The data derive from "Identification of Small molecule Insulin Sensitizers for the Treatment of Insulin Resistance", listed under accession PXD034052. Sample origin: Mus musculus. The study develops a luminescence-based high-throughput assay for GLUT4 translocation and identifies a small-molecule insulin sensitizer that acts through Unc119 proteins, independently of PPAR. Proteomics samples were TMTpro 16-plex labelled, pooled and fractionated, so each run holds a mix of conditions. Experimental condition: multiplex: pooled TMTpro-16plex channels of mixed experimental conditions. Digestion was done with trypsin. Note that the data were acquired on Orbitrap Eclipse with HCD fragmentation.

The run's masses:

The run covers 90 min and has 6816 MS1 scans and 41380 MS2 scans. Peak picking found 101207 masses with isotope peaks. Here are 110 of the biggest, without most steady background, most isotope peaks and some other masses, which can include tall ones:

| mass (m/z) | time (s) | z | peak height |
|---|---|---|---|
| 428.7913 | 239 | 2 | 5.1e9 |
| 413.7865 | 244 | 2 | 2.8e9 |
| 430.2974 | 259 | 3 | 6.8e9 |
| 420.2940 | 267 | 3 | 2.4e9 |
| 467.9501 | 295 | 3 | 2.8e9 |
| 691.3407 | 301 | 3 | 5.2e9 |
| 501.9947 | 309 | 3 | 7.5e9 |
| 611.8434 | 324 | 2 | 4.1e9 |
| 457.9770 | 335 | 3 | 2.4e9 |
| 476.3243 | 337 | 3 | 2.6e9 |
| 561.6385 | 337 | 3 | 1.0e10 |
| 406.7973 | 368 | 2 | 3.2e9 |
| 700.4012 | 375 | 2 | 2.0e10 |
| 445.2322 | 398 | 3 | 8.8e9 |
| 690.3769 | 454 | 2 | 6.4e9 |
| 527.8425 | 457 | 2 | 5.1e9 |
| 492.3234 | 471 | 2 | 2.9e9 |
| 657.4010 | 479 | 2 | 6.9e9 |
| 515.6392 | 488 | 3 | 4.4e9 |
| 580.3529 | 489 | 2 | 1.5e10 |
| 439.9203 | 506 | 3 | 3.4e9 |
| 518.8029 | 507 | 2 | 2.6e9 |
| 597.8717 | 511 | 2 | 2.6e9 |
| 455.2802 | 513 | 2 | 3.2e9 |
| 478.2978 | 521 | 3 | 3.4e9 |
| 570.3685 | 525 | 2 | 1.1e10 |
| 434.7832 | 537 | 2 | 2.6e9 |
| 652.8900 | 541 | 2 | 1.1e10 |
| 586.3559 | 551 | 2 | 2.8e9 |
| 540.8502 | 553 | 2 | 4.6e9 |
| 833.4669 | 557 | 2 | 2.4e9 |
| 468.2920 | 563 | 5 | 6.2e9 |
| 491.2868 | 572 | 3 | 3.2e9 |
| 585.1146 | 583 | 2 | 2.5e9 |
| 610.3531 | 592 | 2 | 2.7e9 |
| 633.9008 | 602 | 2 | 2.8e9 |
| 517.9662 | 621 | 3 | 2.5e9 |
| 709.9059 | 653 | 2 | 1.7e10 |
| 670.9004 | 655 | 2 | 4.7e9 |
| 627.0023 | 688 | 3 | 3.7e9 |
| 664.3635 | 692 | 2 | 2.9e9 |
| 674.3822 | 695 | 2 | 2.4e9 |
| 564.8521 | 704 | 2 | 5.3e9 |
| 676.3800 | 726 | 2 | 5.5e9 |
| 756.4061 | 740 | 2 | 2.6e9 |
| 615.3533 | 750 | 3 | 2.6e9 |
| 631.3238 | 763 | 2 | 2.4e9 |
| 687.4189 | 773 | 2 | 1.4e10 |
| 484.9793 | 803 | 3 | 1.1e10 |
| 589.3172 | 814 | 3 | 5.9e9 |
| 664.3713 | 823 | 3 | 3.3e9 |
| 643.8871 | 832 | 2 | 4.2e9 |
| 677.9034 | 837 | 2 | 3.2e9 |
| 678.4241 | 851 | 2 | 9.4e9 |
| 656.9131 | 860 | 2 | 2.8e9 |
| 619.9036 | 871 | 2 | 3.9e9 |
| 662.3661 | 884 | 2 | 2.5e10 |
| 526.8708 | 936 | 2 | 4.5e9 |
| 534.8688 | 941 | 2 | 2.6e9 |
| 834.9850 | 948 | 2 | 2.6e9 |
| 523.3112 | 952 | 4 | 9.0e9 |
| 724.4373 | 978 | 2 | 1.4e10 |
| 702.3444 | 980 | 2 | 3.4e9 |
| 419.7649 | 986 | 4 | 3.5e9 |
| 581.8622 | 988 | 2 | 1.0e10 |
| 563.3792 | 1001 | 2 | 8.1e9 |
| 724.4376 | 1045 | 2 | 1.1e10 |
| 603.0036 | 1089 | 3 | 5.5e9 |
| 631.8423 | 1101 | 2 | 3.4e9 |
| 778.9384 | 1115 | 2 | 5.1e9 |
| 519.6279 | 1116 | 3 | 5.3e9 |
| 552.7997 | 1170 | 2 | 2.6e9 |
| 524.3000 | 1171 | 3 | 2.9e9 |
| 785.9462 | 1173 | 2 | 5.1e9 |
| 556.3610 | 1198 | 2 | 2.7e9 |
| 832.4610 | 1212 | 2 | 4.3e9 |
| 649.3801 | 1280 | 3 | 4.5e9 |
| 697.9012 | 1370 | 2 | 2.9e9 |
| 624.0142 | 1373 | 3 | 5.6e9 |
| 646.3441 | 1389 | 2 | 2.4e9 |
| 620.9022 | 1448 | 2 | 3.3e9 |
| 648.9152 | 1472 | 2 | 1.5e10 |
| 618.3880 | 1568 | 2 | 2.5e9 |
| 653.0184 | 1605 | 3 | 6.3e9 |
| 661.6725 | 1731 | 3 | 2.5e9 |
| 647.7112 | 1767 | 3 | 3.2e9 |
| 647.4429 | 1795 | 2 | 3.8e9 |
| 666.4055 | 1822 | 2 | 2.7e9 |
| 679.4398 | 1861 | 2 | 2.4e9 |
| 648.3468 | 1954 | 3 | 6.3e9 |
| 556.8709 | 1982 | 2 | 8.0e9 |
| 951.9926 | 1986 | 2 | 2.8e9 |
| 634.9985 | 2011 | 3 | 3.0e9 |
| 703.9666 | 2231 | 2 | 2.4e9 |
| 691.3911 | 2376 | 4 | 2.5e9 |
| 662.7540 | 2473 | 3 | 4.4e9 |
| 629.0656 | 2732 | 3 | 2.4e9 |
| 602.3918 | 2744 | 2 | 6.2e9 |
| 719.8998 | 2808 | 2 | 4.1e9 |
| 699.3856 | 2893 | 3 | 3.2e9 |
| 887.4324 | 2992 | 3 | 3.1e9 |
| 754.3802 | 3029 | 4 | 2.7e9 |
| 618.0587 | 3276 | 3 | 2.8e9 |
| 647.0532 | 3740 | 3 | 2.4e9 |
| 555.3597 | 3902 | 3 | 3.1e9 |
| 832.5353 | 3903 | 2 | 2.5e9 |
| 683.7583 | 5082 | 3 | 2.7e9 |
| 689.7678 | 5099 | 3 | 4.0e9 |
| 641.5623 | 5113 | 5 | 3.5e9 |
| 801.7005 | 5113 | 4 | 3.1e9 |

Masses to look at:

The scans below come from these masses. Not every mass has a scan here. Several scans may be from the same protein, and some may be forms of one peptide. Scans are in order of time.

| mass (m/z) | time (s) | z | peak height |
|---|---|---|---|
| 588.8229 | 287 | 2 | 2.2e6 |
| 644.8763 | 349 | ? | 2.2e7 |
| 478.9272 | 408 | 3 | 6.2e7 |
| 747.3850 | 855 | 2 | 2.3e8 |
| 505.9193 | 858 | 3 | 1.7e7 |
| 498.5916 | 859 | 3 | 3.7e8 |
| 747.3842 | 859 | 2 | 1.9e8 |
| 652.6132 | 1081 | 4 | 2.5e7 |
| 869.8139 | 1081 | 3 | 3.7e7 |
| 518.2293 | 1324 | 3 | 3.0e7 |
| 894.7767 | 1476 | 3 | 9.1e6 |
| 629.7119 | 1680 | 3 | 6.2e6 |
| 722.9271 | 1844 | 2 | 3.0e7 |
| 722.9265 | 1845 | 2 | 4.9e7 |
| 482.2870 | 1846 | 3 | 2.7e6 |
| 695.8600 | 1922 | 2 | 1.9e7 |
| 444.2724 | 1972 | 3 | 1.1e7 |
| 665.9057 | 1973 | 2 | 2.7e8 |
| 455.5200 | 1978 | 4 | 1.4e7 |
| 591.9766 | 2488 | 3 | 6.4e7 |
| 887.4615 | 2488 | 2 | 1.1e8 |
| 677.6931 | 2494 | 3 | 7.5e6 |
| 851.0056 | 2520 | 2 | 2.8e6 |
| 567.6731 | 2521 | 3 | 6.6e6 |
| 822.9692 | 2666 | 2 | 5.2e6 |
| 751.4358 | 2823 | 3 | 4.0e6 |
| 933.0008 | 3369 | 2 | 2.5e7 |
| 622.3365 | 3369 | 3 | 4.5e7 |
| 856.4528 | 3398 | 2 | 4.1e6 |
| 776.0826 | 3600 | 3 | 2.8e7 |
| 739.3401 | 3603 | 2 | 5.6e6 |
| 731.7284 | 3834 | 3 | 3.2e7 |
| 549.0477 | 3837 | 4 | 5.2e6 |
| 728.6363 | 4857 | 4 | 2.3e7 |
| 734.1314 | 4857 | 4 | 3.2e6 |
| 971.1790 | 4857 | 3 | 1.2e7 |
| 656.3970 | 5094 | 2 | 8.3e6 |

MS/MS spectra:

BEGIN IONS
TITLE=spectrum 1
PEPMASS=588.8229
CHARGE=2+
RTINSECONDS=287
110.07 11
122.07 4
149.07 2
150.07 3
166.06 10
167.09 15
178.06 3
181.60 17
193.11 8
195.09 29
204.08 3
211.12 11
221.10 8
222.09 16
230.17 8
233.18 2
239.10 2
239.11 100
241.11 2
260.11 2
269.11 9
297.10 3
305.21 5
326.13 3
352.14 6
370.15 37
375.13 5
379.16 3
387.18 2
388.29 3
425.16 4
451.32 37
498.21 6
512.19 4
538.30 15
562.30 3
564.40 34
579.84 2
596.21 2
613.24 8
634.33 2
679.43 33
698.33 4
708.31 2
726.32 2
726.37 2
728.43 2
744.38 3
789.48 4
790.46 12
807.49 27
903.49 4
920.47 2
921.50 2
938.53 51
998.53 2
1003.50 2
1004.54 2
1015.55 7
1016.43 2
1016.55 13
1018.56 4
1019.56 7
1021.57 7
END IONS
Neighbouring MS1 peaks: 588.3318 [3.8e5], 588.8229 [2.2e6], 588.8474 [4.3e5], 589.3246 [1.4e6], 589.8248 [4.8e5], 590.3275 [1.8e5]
Interpretation: THMQDLK[TMTpro]
How sure: very strong
From: Septin-7 (Septin7, O55131) (or a close relative)
Identified fragments: 110.07 -> imm H, 211.12 -> a2, 221.10 -> b2-H2O, 239.11 -> b2, 241.11 -> HM-CO internal, 260.11 -> MQ internal, 269.11 -> HM internal, 305.21 -> tag ion, 352.14 -> b3-H2O, 370.15 -> b3, 375.13 -> MQD internal, 451.32 -> y1, 498.21 -> b4, 512.19 -> HMQD internal, 538.30 -> y6++, 564.40 -> y2, 596.21 -> b5-NH3, 613.24 -> b5, 679.43 -> y3, 698.33 -> a6, 708.31 -> b6-H2O, 726.32 -> b6, 789.48 -> y4-H2O, 790.46 -> y4-NH3, 807.49 -> y4, 921.50 -> y5-NH3, 938.53 -> y5

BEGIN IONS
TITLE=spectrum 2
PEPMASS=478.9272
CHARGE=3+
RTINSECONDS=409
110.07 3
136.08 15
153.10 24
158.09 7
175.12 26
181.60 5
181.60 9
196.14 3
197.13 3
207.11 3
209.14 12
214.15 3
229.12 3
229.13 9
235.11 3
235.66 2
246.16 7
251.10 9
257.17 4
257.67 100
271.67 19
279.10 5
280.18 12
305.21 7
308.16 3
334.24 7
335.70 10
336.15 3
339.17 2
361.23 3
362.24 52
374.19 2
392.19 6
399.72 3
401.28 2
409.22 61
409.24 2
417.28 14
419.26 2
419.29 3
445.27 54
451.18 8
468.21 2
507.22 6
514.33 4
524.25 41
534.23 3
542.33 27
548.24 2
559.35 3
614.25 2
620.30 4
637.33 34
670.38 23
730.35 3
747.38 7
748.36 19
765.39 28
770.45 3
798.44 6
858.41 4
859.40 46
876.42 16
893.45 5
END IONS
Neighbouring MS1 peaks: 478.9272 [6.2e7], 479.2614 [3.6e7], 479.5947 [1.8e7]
Interpretation: no reliable match

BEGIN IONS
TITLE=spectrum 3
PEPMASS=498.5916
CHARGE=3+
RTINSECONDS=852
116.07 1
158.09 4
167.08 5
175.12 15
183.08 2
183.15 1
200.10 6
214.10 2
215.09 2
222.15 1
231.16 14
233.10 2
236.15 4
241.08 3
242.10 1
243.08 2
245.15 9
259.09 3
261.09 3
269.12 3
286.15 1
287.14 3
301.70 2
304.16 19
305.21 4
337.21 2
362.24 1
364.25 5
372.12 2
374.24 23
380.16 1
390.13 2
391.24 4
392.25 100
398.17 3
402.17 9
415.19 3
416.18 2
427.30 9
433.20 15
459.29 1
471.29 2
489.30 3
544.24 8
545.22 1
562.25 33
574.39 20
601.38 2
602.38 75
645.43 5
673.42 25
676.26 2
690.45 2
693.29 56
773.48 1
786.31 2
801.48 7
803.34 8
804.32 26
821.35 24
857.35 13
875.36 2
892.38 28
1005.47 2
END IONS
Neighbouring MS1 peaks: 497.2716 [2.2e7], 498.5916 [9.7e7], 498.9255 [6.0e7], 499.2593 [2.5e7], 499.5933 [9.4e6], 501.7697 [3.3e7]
Interpretation: [TMTpro]-SPLAQMEEER
How sure: very strong
From: Septin-7 (Septin7, O55131)
Identified fragments: 158.09 -> y1-NH3, 175.12 -> y1, 200.10 -> AQ internal, 233.10 -> ME-CO internal, 241.08 -> EE-H2O internal, 243.08 -> ME-H2O internal, 259.09 -> EE internal, 261.09 -> ME internal, 286.15 -> y2-H2O, 287.14 -> y2-NH3, 304.16 -> y2, 305.21 -> tag ion, 364.25 -> a1, 372.12 -> MEE-H2O internal, 390.13 -> MEE internal, 392.25 -> b1, 402.17 -> y6-H2O++, 415.19 -> y3-H2O, 416.18 -> y3-NH3, 433.20 -> y3, 471.29 -> b2-H2O, 489.30 -> b2, 544.24 -> y4-H2O, 545.22 -> y4-NH3, 562.25 -> y4, 574.39 -> a3, 602.38 -> b3, 645.43 -> a4, 673.42 -> b4, 676.26 -> y5-NH3, 693.29 -> y5, 773.48 -> a5, 801.48 -> b5, 803.34 -> y6-H2O, 804.32 -> y6-NH3, 821.35 -> y6, 875.36 -> y7-NH3, 892.38 -> y7, 1005.47 -> y8

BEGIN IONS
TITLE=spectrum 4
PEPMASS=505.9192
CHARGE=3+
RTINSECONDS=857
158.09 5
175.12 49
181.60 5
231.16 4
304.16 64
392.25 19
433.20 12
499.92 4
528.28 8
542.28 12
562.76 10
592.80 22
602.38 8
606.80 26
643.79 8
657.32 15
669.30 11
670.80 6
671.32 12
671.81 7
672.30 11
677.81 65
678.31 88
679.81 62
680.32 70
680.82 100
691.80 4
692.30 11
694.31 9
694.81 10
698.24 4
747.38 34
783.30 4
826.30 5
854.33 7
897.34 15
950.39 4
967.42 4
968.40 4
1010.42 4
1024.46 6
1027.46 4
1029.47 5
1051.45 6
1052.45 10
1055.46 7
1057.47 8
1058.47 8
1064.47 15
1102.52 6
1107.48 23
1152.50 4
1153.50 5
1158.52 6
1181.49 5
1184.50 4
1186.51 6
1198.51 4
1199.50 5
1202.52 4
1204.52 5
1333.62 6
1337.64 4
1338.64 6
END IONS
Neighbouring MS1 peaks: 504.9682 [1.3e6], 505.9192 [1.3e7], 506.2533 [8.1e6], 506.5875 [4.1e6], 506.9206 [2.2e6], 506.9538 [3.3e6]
Against scan 3, this peptide measures about 21.98 Da heavier. The peaks in common include scan 3's b1, b3, y1, y2 and y3.
Interpretation: [TMTpro]-SPLAQMEEER and a sodium ion in place of a proton (+21.982 Da), position not fixed by the fragments
How sure: strong
From: Septin-7 (Septin7, O55131)
Identified fragments: 158.09 -> y1-NH3, 175.12 -> y1, 304.16 -> y2, 392.25 -> b1, 433.20 -> y3, 499.92 -> p-H2O+++, 562.76 -> y9++, 602.38 -> b3, 692.30 -> PLAQME[Cation:Na] internal, 698.24 -> y5-NH3, 826.30 -> y6-NH3, 897.34 -> y7-NH3, 1010.42 -> y8-NH3, 1107.48 -> y9-NH3

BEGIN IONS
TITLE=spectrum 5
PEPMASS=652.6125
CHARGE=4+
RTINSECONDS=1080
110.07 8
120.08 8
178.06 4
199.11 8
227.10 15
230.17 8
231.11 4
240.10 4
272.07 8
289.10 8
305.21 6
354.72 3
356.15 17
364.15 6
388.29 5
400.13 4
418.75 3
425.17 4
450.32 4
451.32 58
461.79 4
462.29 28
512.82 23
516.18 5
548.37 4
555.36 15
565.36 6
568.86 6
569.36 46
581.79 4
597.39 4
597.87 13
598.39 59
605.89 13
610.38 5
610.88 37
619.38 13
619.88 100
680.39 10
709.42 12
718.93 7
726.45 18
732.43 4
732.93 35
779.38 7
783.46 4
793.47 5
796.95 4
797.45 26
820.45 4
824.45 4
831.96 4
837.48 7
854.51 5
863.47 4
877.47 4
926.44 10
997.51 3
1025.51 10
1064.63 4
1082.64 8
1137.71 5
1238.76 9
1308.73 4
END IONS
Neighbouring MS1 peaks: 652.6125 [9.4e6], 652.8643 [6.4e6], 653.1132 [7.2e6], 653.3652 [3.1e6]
Interpretation: [TMTpro]-K[TMTpro]ADTLTPEEC[Carbamidomethyl]QQFK[TMTpro]
How sure: very strong
From: Septin-7 (Septin7, O55131)
Identified fragments: 120.08 -> imm F, 199.11 -> TP internal, 227.10 -> PE internal, 289.10 -> C[Carbamidomethyl]Q internal, 305.21 -> tag ion, 356.15 -> PEE internal, 451.32 -> y1, 462.29 -> b3++, 512.82 -> b4++, 516.18 -> PEEC[Carbamidomethyl] internal, 569.36 -> b5++, 598.39 -> y2, 610.88 -> b6-H2O++, 619.88 -> b6++, 709.42 -> y3-NH3, 726.45 -> y3, 732.93 -> b8++, 797.45 -> b9++, 837.48 -> y4-NH3, 854.51 -> y4, 877.47 -> b10++, 997.51 -> y5-NH3, 1137.71 -> b5, 1238.76 -> b6

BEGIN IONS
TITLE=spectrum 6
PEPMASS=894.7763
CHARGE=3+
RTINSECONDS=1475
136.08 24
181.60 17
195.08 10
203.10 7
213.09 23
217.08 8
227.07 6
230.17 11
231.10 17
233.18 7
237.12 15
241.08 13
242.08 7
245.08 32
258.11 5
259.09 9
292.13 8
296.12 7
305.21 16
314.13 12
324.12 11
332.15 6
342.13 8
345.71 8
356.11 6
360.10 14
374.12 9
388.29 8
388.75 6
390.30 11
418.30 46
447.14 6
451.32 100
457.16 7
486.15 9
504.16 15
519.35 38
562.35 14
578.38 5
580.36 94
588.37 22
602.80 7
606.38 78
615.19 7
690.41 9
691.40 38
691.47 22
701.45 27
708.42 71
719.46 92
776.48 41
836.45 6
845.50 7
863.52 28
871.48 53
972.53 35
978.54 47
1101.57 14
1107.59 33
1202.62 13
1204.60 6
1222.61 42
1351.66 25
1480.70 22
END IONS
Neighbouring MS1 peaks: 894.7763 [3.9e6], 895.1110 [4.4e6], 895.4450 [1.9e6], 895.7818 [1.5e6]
Interpretation: [TMTpro]-LTSIGSDEDEETETYQEK[TMTpro]
How sure: very strong
From: Solute carrier family 12 member 6 (Slc12a6, Q924N4)
Identified fragments: 136.08 -> imm Y, 203.10 -> ET-CO internal, 213.09 -> ET-H2O internal, 217.08 -> DE-CO internal, 227.07 -> DE-H2O internal, 231.10 -> ET internal, 241.08 -> EE-H2O internal, 245.08 -> DE internal, 258.11 -> QE internal, 259.09 -> EE internal, 292.13 -> YQ internal, 305.21 -> tag ion, 314.13 -> TET-H2O internal, 332.15 -> TET internal, 345.71 -> y3-H2O++, 356.11 -> EDE-H2O internal, 360.10 -> DED internal, 374.12 -> EDE internal, 390.30 -> a1, 418.30 -> b1, 447.14 -> SDED internal, 451.32 -> y1, 519.35 -> b2, 562.35 -> y2-H2O, 578.38 -> a3, 580.36 -> y2, 588.37 -> b3-H2O, 606.38 -> b3, 690.41 -> y3-H2O, 691.40 -> y3-NH3, 691.47 -> a4, 701.45 -> b4-H2O, 708.42 -> y3, 719.46 -> b4, 776.48 -> b5, 845.50 -> b6-H2O, 863.52 -> b6, 871.48 -> y4, 972.53 -> y5, 978.54 -> b7, 1101.57 -> y6, 1107.59 -> b8, 1202.62 -> y7, 1204.60 -> b9-H2O, 1222.61 -> b9, 1351.66 -> b10, 1480.70 -> b11

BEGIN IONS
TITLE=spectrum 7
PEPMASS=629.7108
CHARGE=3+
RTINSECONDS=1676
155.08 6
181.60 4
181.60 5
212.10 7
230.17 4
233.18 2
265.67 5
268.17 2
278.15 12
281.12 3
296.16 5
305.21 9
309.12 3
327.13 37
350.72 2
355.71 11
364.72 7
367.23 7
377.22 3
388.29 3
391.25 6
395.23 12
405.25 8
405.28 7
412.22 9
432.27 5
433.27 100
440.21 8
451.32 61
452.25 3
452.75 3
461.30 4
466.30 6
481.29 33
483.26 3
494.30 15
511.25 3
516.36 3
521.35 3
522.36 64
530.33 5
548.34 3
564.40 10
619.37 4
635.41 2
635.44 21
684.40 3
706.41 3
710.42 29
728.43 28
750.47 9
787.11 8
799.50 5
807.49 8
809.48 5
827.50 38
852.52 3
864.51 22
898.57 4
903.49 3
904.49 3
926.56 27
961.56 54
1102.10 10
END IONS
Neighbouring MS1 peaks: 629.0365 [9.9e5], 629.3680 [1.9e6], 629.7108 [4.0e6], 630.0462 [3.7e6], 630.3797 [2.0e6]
Interpretation: [TMTpro]-QPPTVVPGGDLAK[TMTpro]
How sure: very strong
From: Tubulin alpha-1B chain (Tuba1b, P05213) (or a close relative)
Identified fragments: 155.08 -> PG internal, 212.10 -> PGG internal, 278.15 -> PPT-H2O internal, 296.16 -> PPT internal, 305.21 -> tag ion, 327.13 -> PGGD internal, 395.23 -> PPTV internal, 405.28 -> a1, 433.27 -> b1, 440.21 -> PGGDL internal, 451.32 -> y1, 481.29 -> y7++, 494.30 -> PPTVV internal, 511.25 -> PGGDLA internal, 522.36 -> y2, 530.33 -> b2, 635.44 -> y3, 710.42 -> b4-H2O, 728.43 -> b4, 750.47 -> y4, 799.50 -> a5, 807.49 -> y5, 809.48 -> b5-H2O, 827.50 -> b5, 864.51 -> y6, 898.57 -> a6, 926.56 -> b6, 961.56 -> y7

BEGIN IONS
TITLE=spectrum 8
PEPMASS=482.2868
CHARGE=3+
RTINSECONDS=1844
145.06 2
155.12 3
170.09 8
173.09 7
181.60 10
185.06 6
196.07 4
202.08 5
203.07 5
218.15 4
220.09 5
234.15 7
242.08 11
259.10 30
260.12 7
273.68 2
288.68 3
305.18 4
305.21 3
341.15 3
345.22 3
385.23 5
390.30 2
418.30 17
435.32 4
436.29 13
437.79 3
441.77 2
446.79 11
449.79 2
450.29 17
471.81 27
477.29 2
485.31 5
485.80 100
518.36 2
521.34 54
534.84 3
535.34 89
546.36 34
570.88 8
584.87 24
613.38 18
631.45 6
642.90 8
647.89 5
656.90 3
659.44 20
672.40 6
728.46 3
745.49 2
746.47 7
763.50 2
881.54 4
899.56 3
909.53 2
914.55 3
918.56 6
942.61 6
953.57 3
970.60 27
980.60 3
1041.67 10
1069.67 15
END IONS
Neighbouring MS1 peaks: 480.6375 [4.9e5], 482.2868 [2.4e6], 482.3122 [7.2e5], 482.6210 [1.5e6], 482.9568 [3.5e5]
Interpretation: [TMTpro]-DRLPLAVVGSN
How sure: very strong
From: Septin-7 (Septin7, O55131)
Identified fragments: 145.06 -> GS internal, 202.08 -> y2-H2O, 203.07 -> y2-NH3, 220.09 -> y2, 259.10 -> y3-H2O, 288.68 -> b2++, 305.21 -> tag ion, 345.22 -> b3++, 385.23 -> b4-NH3++, 441.77 -> b5-NH3++, 450.29 -> b5++, 477.29 -> b6-NH3++, 485.80 -> b6++, 535.34 -> b7++, 584.87 -> b8++, 613.38 -> b9++, 647.89 -> b10-H2O++, 656.90 -> b10++, 672.40 -> b3-NH3, 899.56 -> b5, 942.61 -> a6, 953.57 -> b6-NH3, 970.60 -> b6, 1041.67 -> a7, 1069.67 -> b7

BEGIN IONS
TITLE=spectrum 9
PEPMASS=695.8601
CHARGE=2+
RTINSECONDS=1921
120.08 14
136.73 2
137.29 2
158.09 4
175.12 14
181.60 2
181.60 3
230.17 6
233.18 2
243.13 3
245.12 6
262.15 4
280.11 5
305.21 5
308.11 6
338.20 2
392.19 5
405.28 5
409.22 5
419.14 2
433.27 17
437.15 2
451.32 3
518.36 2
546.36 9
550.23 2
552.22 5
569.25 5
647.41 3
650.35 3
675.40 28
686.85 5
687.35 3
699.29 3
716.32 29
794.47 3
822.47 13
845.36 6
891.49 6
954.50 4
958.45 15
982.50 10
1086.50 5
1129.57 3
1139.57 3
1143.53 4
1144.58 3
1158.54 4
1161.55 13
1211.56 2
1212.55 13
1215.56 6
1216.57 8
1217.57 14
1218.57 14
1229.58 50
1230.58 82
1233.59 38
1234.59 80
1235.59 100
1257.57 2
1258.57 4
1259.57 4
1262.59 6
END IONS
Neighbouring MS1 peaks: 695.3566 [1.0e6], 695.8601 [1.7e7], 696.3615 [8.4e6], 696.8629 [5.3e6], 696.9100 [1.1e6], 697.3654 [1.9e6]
Interpretation: [TMTpro]-QLEFC[Carbamidomethyl]FSR
How sure: very strong
From: La-related protein 4 (Larp4, Q8BWW4)
Identified fragments: 120.08 -> imm F, 158.09 -> y1-NH3, 175.12 -> y1, 245.12 -> y2-NH3, 262.15 -> y2, 305.21 -> tag ion, 392.19 -> y3-NH3, 405.28 -> a1, 409.22 -> y3, 419.14 -> EFC[Carbamidomethyl]-H2O internal, 433.27 -> b1, 437.15 -> EFC[Carbamidomethyl] internal, 518.36 -> a2, 546.36 -> b2, 550.23 -> LEFC[Carbamidomethyl] internal, 552.22 -> y4-NH3, 569.25 -> y4, 647.41 -> a3, 675.40 -> b3, 686.85 -> p-H2O++, 687.35 -> p-NH3++, 699.29 -> y5-NH3, 716.32 -> y5, 794.47 -> a4, 822.47 -> b4, 845.36 -> y6, 954.50 -> a5, 958.45 -> y7, 982.50 -> b5, 1129.57 -> b6

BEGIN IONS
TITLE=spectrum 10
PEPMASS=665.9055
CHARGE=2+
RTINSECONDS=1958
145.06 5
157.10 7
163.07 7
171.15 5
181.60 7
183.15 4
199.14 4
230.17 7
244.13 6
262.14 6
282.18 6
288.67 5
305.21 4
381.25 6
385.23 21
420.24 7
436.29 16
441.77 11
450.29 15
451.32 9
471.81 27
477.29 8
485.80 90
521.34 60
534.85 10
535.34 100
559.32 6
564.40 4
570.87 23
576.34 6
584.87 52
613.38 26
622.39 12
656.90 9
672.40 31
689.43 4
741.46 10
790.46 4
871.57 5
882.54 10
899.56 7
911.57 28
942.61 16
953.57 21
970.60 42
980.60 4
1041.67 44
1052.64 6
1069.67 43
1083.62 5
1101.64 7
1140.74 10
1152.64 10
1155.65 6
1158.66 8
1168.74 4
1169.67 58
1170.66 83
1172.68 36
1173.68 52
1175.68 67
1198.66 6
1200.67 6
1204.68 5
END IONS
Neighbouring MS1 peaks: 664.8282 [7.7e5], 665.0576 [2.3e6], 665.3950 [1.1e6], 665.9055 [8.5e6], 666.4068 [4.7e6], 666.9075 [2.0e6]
Compared with scan 8, the neutral mass is about 114.04 Da lighter. Shared peaks include scan 8's b5, b5++, b6, b6++, b7, b7++, b8++ and b9++.
Interpretation: [TMTpro]-DRLPLAVVGS
How sure: very strong
From: Septin-7 (Septin7, O55131)
Identified fragments: 145.06 -> y2-H2O, 157.10 -> VG internal, 163.07 -> y2, 171.15 -> VV-CO internal, 199.14 -> VV internal, 244.13 -> y3-H2O, 262.14 -> y3, 282.18 -> PLA internal, 305.21 -> tag ion, 381.25 -> PLAV internal, 420.24 -> b1, 441.77 -> b5-NH3++, 450.29 -> b5++, 477.29 -> b6-NH3++, 485.80 -> b6++, 535.34 -> b7++, 559.32 -> b2-NH3, 576.34 -> b2, 584.87 -> b8++, 613.38 -> b9++, 656.90 -> p-H2O++, 672.40 -> b3-NH3, 689.43 -> b3, 871.57 -> a5, 882.54 -> b5-NH3, 899.56 -> b5, 911.57 -> y9, 942.61 -> a6, 953.57 -> b6-NH3, 970.60 -> b6, 1041.67 -> a7, 1052.64 -> b7-NH3, 1069.67 -> b7, 1140.74 -> a8, 1168.74 -> b8

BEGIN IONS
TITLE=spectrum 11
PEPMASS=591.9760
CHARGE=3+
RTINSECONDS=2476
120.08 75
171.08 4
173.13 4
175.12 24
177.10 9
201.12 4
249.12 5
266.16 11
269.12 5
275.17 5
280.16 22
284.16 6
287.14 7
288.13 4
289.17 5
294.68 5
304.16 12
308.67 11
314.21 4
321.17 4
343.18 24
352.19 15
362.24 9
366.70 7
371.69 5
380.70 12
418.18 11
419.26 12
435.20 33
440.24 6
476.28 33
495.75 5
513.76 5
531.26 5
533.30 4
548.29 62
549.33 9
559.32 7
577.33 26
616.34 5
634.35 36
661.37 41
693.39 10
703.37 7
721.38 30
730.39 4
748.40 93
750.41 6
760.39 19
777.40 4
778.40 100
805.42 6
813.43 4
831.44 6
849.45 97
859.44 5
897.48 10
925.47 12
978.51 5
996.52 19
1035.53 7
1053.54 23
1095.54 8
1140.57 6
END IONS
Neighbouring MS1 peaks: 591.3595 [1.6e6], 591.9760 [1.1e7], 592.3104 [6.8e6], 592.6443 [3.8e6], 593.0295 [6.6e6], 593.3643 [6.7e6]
Interpretation: [TMTpro]-GGGTGSGFTSLLMER
How sure: very strong
From: Tubulin alpha-1B chain (Tuba1b, P05213) (or a close relative)
Identified fragments: 120.08 -> imm F, 173.13 -> SL-CO internal, 175.12 -> y1, 201.12 -> SL internal, 249.12 -> FT internal, 287.14 -> y2-NH3, 304.16 -> y2, 314.21 -> SLL internal, 362.24 -> b1, 418.18 -> y3-NH3, 419.26 -> b2, 435.20 -> y3, 476.28 -> b3, 531.26 -> y4-NH3, 548.29 -> y4, 549.33 -> a4, 559.32 -> b4-H2O, 577.33 -> b4, 616.34 -> b5-H2O, 634.35 -> b5, 661.37 -> y5, 693.39 -> a6, 703.37 -> b6-H2O, 721.38 -> b6, 730.39 -> y6-H2O, 748.40 -> y6, 750.41 -> a7, 760.39 -> b7-H2O, 778.40 -> b7, 831.44 -> y7-H2O, 849.45 -> y7, 897.48 -> a8, 925.47 -> b8, 978.51 -> y8-H2O, 996.52 -> y8, 1035.53 -> y9-H2O, 1053.54 -> y9, 1095.54 -> b10-H2O, 1140.57 -> y10

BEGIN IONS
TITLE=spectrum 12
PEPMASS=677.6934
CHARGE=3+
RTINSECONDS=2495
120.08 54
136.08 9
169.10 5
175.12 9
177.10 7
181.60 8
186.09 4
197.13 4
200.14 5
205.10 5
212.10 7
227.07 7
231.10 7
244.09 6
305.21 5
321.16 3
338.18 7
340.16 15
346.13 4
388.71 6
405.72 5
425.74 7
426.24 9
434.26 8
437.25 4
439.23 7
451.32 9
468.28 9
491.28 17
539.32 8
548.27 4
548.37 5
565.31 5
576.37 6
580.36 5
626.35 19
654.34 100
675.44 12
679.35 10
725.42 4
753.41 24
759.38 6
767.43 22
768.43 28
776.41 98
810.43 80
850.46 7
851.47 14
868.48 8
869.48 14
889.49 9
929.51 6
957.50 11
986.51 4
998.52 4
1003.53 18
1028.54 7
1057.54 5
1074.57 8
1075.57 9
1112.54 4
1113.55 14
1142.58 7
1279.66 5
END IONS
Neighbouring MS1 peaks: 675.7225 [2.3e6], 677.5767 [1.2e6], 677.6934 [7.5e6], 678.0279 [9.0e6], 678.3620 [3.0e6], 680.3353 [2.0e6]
Interpretation: [TMTpro]-EGYVGFANLPNQVYR
How sure: very strong
From: Septin-7 (Septin7, O55131)
Identified fragments: 120.08 -> imm F, 136.08 -> imm Y, 175.12 -> y1, 177.10 -> GF-CO internal, 186.09 -> AN internal, 205.10 -> GF internal, 212.10 -> PN internal, 305.21 -> tag ion, 321.16 -> y2-NH3, 338.18 -> y2, 340.16 -> PNQ internal, 388.71 -> y6++, 434.26 -> b1, 437.25 -> y3, 439.23 -> NLPN internal, 491.28 -> b2, 565.31 -> y4, 626.35 -> a3, 654.34 -> b3, 679.35 -> y5, 725.42 -> a4, 753.41 -> b4, 759.38 -> y6-NH3, 776.41 -> y6, 810.43 -> b5, 889.49 -> y7, 929.51 -> a6, 957.50 -> b6, 986.51 -> y8-NH3, 1003.53 -> y8, 1028.54 -> b7, 1057.54 -> y9-NH3, 1074.57 -> y9, 1075.57 -> y9 M+1, 1142.58 -> b8

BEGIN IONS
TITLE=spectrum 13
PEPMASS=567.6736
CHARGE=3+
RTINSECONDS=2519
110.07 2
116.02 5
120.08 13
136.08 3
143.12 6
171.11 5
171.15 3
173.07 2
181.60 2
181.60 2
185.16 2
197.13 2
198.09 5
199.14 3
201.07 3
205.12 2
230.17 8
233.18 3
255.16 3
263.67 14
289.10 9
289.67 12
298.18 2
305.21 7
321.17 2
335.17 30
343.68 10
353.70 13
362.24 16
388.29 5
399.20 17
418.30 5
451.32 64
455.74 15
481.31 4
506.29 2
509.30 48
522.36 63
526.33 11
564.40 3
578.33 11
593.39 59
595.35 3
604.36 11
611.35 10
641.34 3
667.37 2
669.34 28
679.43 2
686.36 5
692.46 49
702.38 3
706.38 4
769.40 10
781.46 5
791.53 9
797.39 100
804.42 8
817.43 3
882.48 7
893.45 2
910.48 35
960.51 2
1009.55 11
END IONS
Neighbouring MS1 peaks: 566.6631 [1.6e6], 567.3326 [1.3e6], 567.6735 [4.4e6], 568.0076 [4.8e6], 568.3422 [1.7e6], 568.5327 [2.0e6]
Interpretation: [TMTpro]-GFC[Carbamidomethyl]QLVVAAK[TMTpro]
How sure: very strong
From: Solute carrier family 12 member 6 (Slc12a6, Q924N4)
Identified fragments: 120.08 -> imm F, 143.12 -> VA-CO internal, 171.11 -> VA internal, 171.15 -> VV-CO internal, 199.14 -> VV internal, 289.10 -> C[Carbamidomethyl]Q internal, 305.21 -> tag ion, 362.24 -> b1, 451.32 -> y1, 481.31 -> a2, 509.30 -> b2, 522.36 -> y2, 593.39 -> y3, 641.34 -> a3, 669.34 -> b3, 692.46 -> y4, 769.40 -> a4, 791.53 -> y5, 797.39 -> b4, 882.48 -> a5, 893.45 -> b5-NH3, 910.48 -> b5, 1009.55 -> b6

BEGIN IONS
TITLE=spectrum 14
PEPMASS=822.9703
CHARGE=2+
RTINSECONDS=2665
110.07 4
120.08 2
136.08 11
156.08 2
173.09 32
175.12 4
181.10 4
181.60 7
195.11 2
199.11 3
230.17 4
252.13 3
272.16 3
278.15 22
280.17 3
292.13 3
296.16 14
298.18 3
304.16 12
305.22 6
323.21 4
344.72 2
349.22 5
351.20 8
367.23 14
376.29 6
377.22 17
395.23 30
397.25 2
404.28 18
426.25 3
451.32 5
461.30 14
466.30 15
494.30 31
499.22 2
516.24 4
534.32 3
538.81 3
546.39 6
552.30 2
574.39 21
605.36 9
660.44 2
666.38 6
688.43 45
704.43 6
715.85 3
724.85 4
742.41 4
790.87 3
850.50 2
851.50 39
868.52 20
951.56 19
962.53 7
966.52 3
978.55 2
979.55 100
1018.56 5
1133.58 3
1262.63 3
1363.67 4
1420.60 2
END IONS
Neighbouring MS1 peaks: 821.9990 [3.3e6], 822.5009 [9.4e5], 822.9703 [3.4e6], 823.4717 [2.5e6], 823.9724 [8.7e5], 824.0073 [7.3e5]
Interpretation: [TMTpro]-VGINYQPPTVVPG
How sure: very strong
From: Tubulin alpha-1B chain (Tuba1b, P05213) (or a close relative)
Identified fragments: 136.08 -> imm Y, 173.09 -> y2, 181.10 -> PT-H2O internal, 195.11 -> PP internal, 199.11 -> PT internal, 272.16 -> y3, 278.15 -> PPT-H2O internal, 280.17 -> PTV-H2O internal, 292.13 -> YQ internal, 296.16 -> PPT internal, 298.18 -> PTV internal, 305.22 -> tag ion, 376.29 -> a1, 395.23 -> PPTV internal, 397.25 -> PTVV internal, 404.28 -> b1, 461.30 -> b2, 494.30 -> PPTVV internal, 546.39 -> a3, 574.39 -> b3, 660.44 -> a4, 666.38 -> y7, 688.43 -> b4, 851.50 -> b5, 951.56 -> a6, 962.53 -> b6-NH3, 979.55 -> b6

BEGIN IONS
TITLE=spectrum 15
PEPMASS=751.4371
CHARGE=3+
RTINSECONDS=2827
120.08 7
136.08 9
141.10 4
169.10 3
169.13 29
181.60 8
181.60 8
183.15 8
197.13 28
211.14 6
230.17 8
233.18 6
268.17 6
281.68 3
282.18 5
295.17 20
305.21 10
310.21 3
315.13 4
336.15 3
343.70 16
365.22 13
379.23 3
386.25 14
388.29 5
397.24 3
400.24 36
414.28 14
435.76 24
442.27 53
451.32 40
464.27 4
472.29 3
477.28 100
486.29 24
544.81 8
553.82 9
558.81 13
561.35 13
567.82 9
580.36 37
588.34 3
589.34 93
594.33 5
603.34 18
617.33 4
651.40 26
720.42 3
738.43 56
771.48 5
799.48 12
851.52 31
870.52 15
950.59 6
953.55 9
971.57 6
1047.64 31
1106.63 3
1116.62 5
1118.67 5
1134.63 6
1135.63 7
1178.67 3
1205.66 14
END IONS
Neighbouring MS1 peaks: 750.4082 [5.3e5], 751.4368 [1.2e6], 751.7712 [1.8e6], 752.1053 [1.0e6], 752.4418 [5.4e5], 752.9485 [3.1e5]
Interpretation: [TMTpro]-HFPLATYAPVISAEK[TMTpro]
How sure: very strong
From: Tubulin alpha-1B chain (Tuba1b, P05213) (or a close relative)
Identified fragments: 120.08 -> imm F, 136.08 -> imm Y, 141.10 -> AP-CO internal, 169.10 -> AP internal, 169.13 -> PV-CO internal, 183.15 -> PL-CO internal, 197.13 -> PV internal, 211.14 -> PL internal, 268.17 -> APV internal, 281.68 -> y2-H2O++, 282.18 -> PLA internal, 295.17 -> b2++, 305.21 -> tag ion, 310.21 -> PVI internal, 336.15 -> ATY internal, 343.70 -> b3++, 397.24 -> PVIS internal, 400.24 -> b4++, 414.28 -> a1, 435.76 -> b5++, 442.27 -> b1, 451.32 -> y1, 477.28 -> b6-H2O++, 486.29 -> b6++, 558.81 -> b7-H2O++, 561.35 -> a2, 567.82 -> b7++, 580.36 -> y2, 589.34 -> b2, 594.33 -> b8-H2O++, 603.34 -> b8++, 617.33 -> PLATYA internal, 651.40 -> y3, 720.42 -> y4-H2O, 738.43 -> y4, 771.48 -> a4, 799.48 -> b4, 851.52 -> y5, 870.52 -> b5, 950.59 -> y6, 953.55 -> b6-H2O, 971.57 -> b6, 1047.64 -> y7, 1106.63 -> a7, 1116.62 -> b7-H2O, 1118.67 -> y8, 1134.63 -> b7, 1135.63 -> b7 M+1, 1205.66 -> b8

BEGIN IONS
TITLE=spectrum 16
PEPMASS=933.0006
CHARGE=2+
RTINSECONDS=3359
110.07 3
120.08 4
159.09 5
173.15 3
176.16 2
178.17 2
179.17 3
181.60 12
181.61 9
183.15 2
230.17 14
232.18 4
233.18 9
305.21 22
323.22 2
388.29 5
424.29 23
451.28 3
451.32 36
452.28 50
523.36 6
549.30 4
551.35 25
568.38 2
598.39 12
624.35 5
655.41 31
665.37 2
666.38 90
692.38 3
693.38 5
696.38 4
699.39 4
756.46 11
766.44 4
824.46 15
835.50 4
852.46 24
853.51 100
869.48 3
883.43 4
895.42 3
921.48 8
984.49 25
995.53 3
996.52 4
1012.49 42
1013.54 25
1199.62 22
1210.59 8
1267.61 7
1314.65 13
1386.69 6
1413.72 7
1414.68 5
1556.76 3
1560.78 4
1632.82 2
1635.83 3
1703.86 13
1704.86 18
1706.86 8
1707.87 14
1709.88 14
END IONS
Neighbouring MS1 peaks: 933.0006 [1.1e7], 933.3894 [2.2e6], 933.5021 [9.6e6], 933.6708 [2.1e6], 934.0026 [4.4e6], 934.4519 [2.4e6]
Interpretation: [TMTpro]-FVDWC[Carbamidomethyl]PTGFK[TMTpro]
How sure: very strong
From: Tubulin alpha-1B chain (Tuba1b, P05213) (or a close relative)
Identified fragments: 120.08 -> imm F, 159.09 -> imm W, 305.21 -> tag ion, 424.29 -> a1, 451.32 -> y1, 452.28 -> b1, 523.36 -> a2, 551.35 -> b2, 598.39 -> y2, 655.41 -> y3, 666.38 -> b3, 756.46 -> y4, 824.46 -> a4, 835.50 -> y5-H2O, 852.46 -> b4, 853.51 -> y5, 984.49 -> a5, 995.53 -> y6-H2O, 996.52 -> y6-NH3, 1012.49 -> b5, 1013.54 -> y6, 1199.62 -> y7, 1210.59 -> b7, 1267.61 -> b8, 1314.65 -> y8, 1386.69 -> a9, 1413.72 -> y9, 1414.68 -> b9

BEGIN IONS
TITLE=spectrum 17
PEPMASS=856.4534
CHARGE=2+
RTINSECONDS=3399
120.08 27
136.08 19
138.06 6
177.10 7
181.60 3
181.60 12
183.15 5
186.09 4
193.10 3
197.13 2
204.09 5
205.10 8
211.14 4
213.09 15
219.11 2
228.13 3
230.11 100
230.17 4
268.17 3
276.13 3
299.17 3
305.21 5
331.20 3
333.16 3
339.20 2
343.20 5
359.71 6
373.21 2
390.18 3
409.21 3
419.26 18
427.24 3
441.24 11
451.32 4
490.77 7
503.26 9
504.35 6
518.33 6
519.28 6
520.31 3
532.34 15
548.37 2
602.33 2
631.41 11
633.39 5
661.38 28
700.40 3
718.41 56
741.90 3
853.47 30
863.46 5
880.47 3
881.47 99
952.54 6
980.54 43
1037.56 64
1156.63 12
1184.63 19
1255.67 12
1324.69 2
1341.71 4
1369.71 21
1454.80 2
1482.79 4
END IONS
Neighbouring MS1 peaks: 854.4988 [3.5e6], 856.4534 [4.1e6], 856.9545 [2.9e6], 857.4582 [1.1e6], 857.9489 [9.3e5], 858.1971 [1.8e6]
Interpretation: [TMTpro]-NLEGYVGFANLPN
How sure: very strong
From: Septin-7 (Septin7, O55131)
Identified fragments: 120.08 -> imm F, 136.08 -> imm Y, 177.10 -> GF-CO internal, 183.15 -> LP-CO internal, 186.09 -> AN internal, 205.10 -> GF internal, 211.14 -> LP internal, 213.09 -> y2-NH3, 219.11 -> FA internal, 228.13 -> NL internal, 230.11 -> y2, 276.13 -> GFA internal, 299.17 -> ANL internal, 305.21 -> tag ion, 333.16 -> FAN internal, 343.20 -> y3, 390.18 -> GFAN internal, 419.26 -> b1, 504.35 -> a2, 532.34 -> b2, 633.39 -> a3, 661.38 -> b3, 700.40 -> b4-H2O, 718.41 -> b4, 853.47 -> a5, 863.46 -> b5-H2O, 881.47 -> b5, 952.54 -> a6, 980.54 -> b6, 1037.56 -> b7, 1156.63 -> a8, 1184.63 -> b8, 1255.67 -> b9, 1341.71 -> a10, 1369.71 -> b10, 1454.80 -> a11, 1482.79 -> b11

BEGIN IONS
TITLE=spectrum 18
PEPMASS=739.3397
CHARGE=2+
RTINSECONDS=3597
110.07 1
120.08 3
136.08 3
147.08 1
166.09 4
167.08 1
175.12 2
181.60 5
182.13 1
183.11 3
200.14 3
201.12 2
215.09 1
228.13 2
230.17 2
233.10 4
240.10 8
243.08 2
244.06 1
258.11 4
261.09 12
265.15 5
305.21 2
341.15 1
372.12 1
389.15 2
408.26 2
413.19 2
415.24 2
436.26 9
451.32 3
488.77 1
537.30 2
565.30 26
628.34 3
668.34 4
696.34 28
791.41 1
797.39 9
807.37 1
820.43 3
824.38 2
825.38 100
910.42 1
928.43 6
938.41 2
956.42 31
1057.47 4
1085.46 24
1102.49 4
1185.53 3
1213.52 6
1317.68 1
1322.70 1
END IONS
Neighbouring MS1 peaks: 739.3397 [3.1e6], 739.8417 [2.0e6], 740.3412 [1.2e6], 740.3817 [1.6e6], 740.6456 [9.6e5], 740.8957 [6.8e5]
Interpretation: [TMTpro]-MEMEMEQVF
How sure: very strong
From: Septin-7 (Septin7, O55131)
Identified fragments: 120.08 -> imm F, 166.09 -> y1, 200.14 -> QV-CO internal, 228.13 -> QV internal, 233.10 -> EM-CO internal, 240.10 -> EQ-H2O internal, 243.08 -> EM-H2O internal, 258.11 -> EQ internal, 261.09 -> EM internal, 265.15 -> y2, 305.21 -> tag ion, 389.15 -> MEQ internal, 408.26 -> a1, 436.26 -> b1, 537.30 -> a2, 565.30 -> b2, 668.34 -> a3, 696.34 -> b3, 797.39 -> a4, 807.37 -> b4-H2O, 825.38 -> b4, 928.43 -> a5, 938.41 -> b5-H2O, 956.42 -> b5, 1057.47 -> a6, 1085.46 -> b6, 1185.53 -> a7, 1213.52 -> b7

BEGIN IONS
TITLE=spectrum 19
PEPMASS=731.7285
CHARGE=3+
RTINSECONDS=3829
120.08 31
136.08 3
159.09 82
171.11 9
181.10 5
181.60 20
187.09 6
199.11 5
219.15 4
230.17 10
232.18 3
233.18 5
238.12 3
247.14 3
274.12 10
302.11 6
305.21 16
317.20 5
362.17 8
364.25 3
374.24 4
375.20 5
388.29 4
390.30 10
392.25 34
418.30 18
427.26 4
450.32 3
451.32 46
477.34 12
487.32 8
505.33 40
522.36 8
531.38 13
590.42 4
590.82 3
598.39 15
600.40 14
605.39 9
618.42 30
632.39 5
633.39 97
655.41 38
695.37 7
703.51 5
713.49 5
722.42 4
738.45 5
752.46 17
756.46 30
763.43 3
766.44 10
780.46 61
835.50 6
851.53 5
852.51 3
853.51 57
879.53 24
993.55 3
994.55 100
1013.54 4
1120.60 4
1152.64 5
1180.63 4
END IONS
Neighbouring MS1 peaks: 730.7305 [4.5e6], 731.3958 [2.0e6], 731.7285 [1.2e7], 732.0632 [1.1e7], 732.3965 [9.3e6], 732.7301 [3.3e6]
Relative to scan 16, the neutral mass is about 328.18 Da heavier. Recurring here: that scan's y1, y2, y3, y4, y5 and y6. Moved by the same mass: that scan's b1 to 780.46 (b4 here), b2 to 879.53 (b5 here), b3 to 994.55 (b6 here), b4 to 1180.63 (b7 here).
Interpretation: [TMTpro]-SIQFVDWC[Carbamidomethyl]PTGFK[TMTpro]
How sure: very strong
From: Tubulin alpha-1B chain (Tuba1b, P05213) (or a close relative)
Identified fragments: 120.08 -> imm F, 159.09 -> imm W, 171.11 -> PT-CO internal, 181.10 -> PT-H2O internal, 199.11 -> PT internal, 219.15 -> FV-CO internal, 247.14 -> FV internal, 274.12 -> DW-CO internal, 302.11 -> DW internal, 305.21 -> tag ion, 362.17 -> FVD internal, 364.25 -> a1, 375.20 -> QFV internal, 392.25 -> b1, 427.26 -> y5++, 451.32 -> y1, 477.34 -> a2, 487.32 -> b2-H2O, 505.33 -> b2, 598.39 -> y2, 605.39 -> a3, 633.39 -> b3, 655.41 -> y3, 738.45 -> y4-H2O, 752.46 -> a4, 756.46 -> y4, 763.43 -> b4-NH3, 780.46 -> b4, 835.50 -> y5-H2O, 851.53 -> a5, 853.51 -> y5, 879.53 -> b5, 994.55 -> b6, 1013.54 -> y6, 1152.64 -> a7, 1180.63 -> b7

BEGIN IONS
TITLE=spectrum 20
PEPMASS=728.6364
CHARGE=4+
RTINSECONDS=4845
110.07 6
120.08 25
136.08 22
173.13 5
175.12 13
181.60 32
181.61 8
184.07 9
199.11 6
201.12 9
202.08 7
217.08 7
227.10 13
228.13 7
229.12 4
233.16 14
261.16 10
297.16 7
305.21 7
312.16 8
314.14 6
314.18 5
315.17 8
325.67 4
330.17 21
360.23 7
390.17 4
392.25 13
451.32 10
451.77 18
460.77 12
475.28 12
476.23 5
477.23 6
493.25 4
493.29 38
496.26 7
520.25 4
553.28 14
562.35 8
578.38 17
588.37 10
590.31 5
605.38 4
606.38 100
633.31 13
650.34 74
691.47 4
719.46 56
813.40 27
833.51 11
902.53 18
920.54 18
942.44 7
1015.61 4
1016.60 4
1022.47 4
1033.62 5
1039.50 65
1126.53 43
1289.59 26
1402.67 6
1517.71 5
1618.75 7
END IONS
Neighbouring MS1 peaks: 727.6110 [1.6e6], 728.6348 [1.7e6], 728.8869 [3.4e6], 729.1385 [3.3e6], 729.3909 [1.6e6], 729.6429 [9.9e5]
Interpretation: [TMTpro]-STLINSLFLTDLYSPEYPGPSHR
How sure: very strong
From: Septin-7 (Septin7, O55131)
Identified fragments: 110.07 -> imm H, 120.08 -> imm F, 136.08 -> imm Y, 173.13 -> SL-CO internal, 175.12 -> y1, 184.07 -> NS-H2O internal, 199.11 -> PE-CO internal, 201.12 -> SL internal, 202.08 -> NS internal, 217.08 -> TD internal, 227.10 -> PE internal, 228.13 -> IN internal, 229.12 -> DL internal, 233.16 -> LF-CO internal, 261.16 -> LF internal, 297.16 -> INS-H2O internal, 305.21 -> tag ion, 312.16 -> LTD-H2O internal, 314.14 -> SPE internal, 315.17 -> INS internal, 325.67 -> y6++, 330.17 -> LTD internal, 390.17 -> PEY internal, 392.25 -> b1, 475.28 -> b2-H2O, 476.23 -> PGPSH internal, 477.23 -> FLTD internal, 493.29 -> b2, 496.26 -> y4, 520.25 -> y9++, 553.28 -> y5, 578.38 -> a3, 588.37 -> b3-H2O, 606.38 -> b3, 633.31 -> y6-NH3, 650.34 -> y6, 691.47 -> a4, 719.46 -> b4, 813.40 -> y7, 833.51 -> b5, 902.53 -> b6-H2O, 920.54 -> b6, 942.44 -> y8, 1015.61 -> b7-H2O, 1016.60 -> b7-NH3, 1022.47 -> y9-NH3, 1033.62 -> b7, 1039.50 -> y9, 1126.53 -> y10, 1289.59 -> y11, 1402.67 -> y12, 1517.71 -> y13, 1618.75 -> y14

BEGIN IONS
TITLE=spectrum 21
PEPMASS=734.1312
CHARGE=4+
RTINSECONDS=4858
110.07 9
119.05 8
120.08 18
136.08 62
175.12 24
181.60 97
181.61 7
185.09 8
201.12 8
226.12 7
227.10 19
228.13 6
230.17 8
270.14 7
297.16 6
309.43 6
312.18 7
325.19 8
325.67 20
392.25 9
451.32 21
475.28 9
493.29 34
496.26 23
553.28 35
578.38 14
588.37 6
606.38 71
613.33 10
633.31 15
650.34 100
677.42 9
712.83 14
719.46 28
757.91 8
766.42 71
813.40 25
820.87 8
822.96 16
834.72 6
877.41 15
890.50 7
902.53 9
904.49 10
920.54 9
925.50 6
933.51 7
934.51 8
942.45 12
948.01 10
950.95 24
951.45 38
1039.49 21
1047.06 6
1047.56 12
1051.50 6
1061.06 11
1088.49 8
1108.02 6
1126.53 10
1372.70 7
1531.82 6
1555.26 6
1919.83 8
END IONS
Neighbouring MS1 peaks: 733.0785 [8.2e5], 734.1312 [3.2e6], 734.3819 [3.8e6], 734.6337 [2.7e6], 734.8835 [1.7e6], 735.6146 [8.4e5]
Relative to scan 20, the neutral mass is about 21.98 Da heavier. Shared peaks include that scan's y4, y5, y6, y6++, y7, y8, y9 and y10.
Interpretation: [TMTpro]-STLINSLFLTDLYSPEYPGPSHR, carrying a sodium ion in place of a proton (+21.982 Da) at an undetermined site
How sure: strong
From: Septin-7 (Septin7, O55131)
Identified fragments: 110.07 -> imm H, 120.08 -> imm F, 136.08 -> imm Y, 175.12 -> y1, 185.09 -> SP internal, 201.12 -> SL internal, 227.10 -> PE internal, 228.13 -> IN internal, 312.18 -> y2, 325.67 -> y6++, 392.25 -> b1, 475.28 -> b2-H2O, 493.29 -> b2, 496.26 -> y4, 553.28 -> y5, 578.38 -> a3, 588.37 -> b3-H2O, 606.38 -> b3, 633.31 -> y6-NH3, 650.34 -> y6, 719.46 -> b4, 813.40 -> y7, 820.87 -> y14++, 877.41 -> y15++, 902.53 -> b6-H2O, 920.54 -> b6, 942.45 -> y8, 950.95 -> y16++, 951.45 -> y16++ M+1, 1039.49 -> y9, 1108.02 -> y19++, 1126.53 -> y10, 1531.82 -> b11

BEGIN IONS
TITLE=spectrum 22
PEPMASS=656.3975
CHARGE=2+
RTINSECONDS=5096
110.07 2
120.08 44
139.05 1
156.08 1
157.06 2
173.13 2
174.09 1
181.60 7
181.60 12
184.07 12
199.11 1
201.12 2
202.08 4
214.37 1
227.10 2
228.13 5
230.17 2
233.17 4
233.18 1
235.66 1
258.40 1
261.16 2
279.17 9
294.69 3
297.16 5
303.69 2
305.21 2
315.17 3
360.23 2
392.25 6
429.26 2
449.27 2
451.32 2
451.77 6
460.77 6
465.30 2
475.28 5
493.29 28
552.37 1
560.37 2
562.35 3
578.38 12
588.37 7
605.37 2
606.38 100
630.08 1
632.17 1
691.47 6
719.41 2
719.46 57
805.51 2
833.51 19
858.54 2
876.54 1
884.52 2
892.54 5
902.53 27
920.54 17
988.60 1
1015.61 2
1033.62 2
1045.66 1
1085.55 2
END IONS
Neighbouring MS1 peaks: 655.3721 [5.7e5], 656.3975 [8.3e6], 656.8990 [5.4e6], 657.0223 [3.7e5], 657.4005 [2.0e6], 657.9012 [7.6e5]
Compared with scan 20, the neutral mass is about 1599.74 Da lighter. Recurring here: scan 20's b1, b2, b3, b4, b5, b6 and b7.
Interpretation: [TMTpro]-STLINSLFL
How sure: very strong
From: Septin-7 (Septin7, O55131) (or a close relative)
Identified fragments: 120.08 -> imm F, 173.13 -> SL-CO internal, 174.09 -> NS-CO internal, 184.07 -> NS-H2O internal, 201.12 -> SL internal, 202.08 -> NS internal, 228.13 -> IN internal, 261.16 -> y2-H2O, 279.17 -> y2, 297.16 -> INS-H2O internal, 305.21 -> tag ion, 315.17 -> INS internal, 392.25 -> b1, 465.30 -> a2, 475.28 -> b2-H2O, 493.29 -> b2, 578.38 -> a3, 588.37 -> b3-H2O, 606.38 -> b3, 691.47 -> a4, 719.46 -> b4, 805.51 -> a5, 833.51 -> b5, 892.54 -> a6, 902.53 -> b6-H2O, 920.54 -> b6, 1015.61 -> b7-H2O, 1033.62 -> b7

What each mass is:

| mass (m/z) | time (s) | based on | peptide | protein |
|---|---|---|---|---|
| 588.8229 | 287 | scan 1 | THMQDLK[TMTpro] | Septin7 (or a close relative) |
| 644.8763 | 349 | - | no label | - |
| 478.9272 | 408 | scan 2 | no label | - |
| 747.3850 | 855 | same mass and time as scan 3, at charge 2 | [TMTpro]-SPLAQMEEER | Septin7 |
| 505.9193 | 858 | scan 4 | [TMTpro]-SPLAQMEEER + a sodium ion in place of a proton (+21.982 Da) (site open) | Septin7 |
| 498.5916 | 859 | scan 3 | [TMTpro]-SPLAQMEEER | Septin7 |
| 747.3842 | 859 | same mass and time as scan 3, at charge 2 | [TMTpro]-SPLAQMEEER | Septin7 |
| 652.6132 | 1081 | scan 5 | [TMTpro]-K[TMTpro]ADTLTPEEC[Carbamidomethyl]QQFK[TMTpro] | Septin7 |
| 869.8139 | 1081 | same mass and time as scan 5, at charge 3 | [TMTpro]-K[TMTpro]ADTLTPEEC[Carbamidomethyl]QQFK[TMTpro] | Septin7 |
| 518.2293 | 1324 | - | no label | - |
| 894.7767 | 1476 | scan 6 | [TMTpro]-LTSIGSDEDEETETYQEK[TMTpro] | Slc12a6 |
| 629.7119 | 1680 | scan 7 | [TMTpro]-QPPTVVPGGDLAK[TMTpro] | Tuba1b (or a close relative) |
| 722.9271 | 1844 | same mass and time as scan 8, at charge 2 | [TMTpro]-DRLPLAVVGSN | Septin7 |
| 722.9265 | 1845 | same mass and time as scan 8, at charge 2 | [TMTpro]-DRLPLAVVGSN | Septin7 |
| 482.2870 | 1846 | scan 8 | [TMTpro]-DRLPLAVVGSN | Septin7 |
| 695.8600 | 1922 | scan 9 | [TMTpro]-QLEFC[Carbamidomethyl]FSR | Larp4 |
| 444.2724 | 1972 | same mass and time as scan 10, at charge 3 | [TMTpro]-DRLPLAVVGS | Septin7 |
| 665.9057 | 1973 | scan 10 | [TMTpro]-DRLPLAVVGS | Septin7 |
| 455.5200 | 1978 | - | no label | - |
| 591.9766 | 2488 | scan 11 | [TMTpro]-GGGTGSGFTSLLMER | Tuba1b (or a close relative) |
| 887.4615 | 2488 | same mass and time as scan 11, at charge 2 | [TMTpro]-GGGTGSGFTSLLMER | Tuba1b (or a close relative) |
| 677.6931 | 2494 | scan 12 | [TMTpro]-EGYVGFANLPNQVYR | Septin7 |
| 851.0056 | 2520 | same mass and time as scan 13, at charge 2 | [TMTpro]-GFC[Carbamidomethyl]QLVVAAK[TMTpro] | Slc12a6 |
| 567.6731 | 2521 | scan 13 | [TMTpro]-GFC[Carbamidomethyl]QLVVAAK[TMTpro] | Slc12a6 |
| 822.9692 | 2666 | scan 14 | [TMTpro]-VGINYQPPTVVPG | Tuba1b (or a close relative) |
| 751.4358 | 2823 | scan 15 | [TMTpro]-HFPLATYAPVISAEK[TMTpro] | Tuba1b (or a close relative) |
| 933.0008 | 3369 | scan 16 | [TMTpro]-FVDWC[Carbamidomethyl]PTGFK[TMTpro] | Tuba1b (or a close relative) |
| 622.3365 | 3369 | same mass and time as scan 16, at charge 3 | [TMTpro]-FVDWC[Carbamidomethyl]PTGFK[TMTpro] | Tuba1b (or a close relative) |
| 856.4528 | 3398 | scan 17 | [TMTpro]-NLEGYVGFANLPN | Septin7 |
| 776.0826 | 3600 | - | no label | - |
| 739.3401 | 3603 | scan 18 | [TMTpro]-MEMEMEQVF | Septin7 |
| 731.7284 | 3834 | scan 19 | [TMTpro]-SIQFVDWC[Carbamidomethyl]PTGFK[TMTpro] | Tuba1b (or a close relative) |
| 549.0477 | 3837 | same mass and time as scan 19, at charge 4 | [TMTpro]-SIQFVDWC[Carbamidomethyl]PTGFK[TMTpro] | Tuba1b (or a close relative) |
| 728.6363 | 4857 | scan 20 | [TMTpro]-STLINSLFLTDLYSPEYPGPSHR | Septin7 |
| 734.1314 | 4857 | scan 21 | [TMTpro]-STLINSLFLTDLYSPEYPGPSHR, carrying a sodium ion in place of a proton (+21.982 Da) at an undetermined site | Septin7 |
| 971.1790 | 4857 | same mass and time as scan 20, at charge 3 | [TMTpro]-STLINSLFLTDLYSPEYPGPSHR | Septin7 |
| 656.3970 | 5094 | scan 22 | [TMTpro]-STLINSLFL | Septin7 (or a close relative) |

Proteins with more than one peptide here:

- Scans 1, 3, 4, 5, 8, 10, 12, 17, 18, 20, 21 and 22: 10 peptides of Septin-7 (Septin7, O55131). These scans cover residues 25-41, 63-85, 194-207, 241-251, 291-297, 333-342 and 352-360 of its 436 residues. 2 of the peptides could also come from a close relative.
- Scans 6 and 13: 2 peptides of Solute carrier family 12 member 6 (Slc12a6, Q924N4). These scans cover residues 825-834 and 1027-1044 of its 1150 residues.
- Scans 7, 11, 14, 15, 16 and 19: 6 peptides of Tubulin alpha-1B chain (Tuba1b, P05213). These scans cover residues 142-156, 266-280 and 340-370 of its 451 residues. Each could also come from a close relative.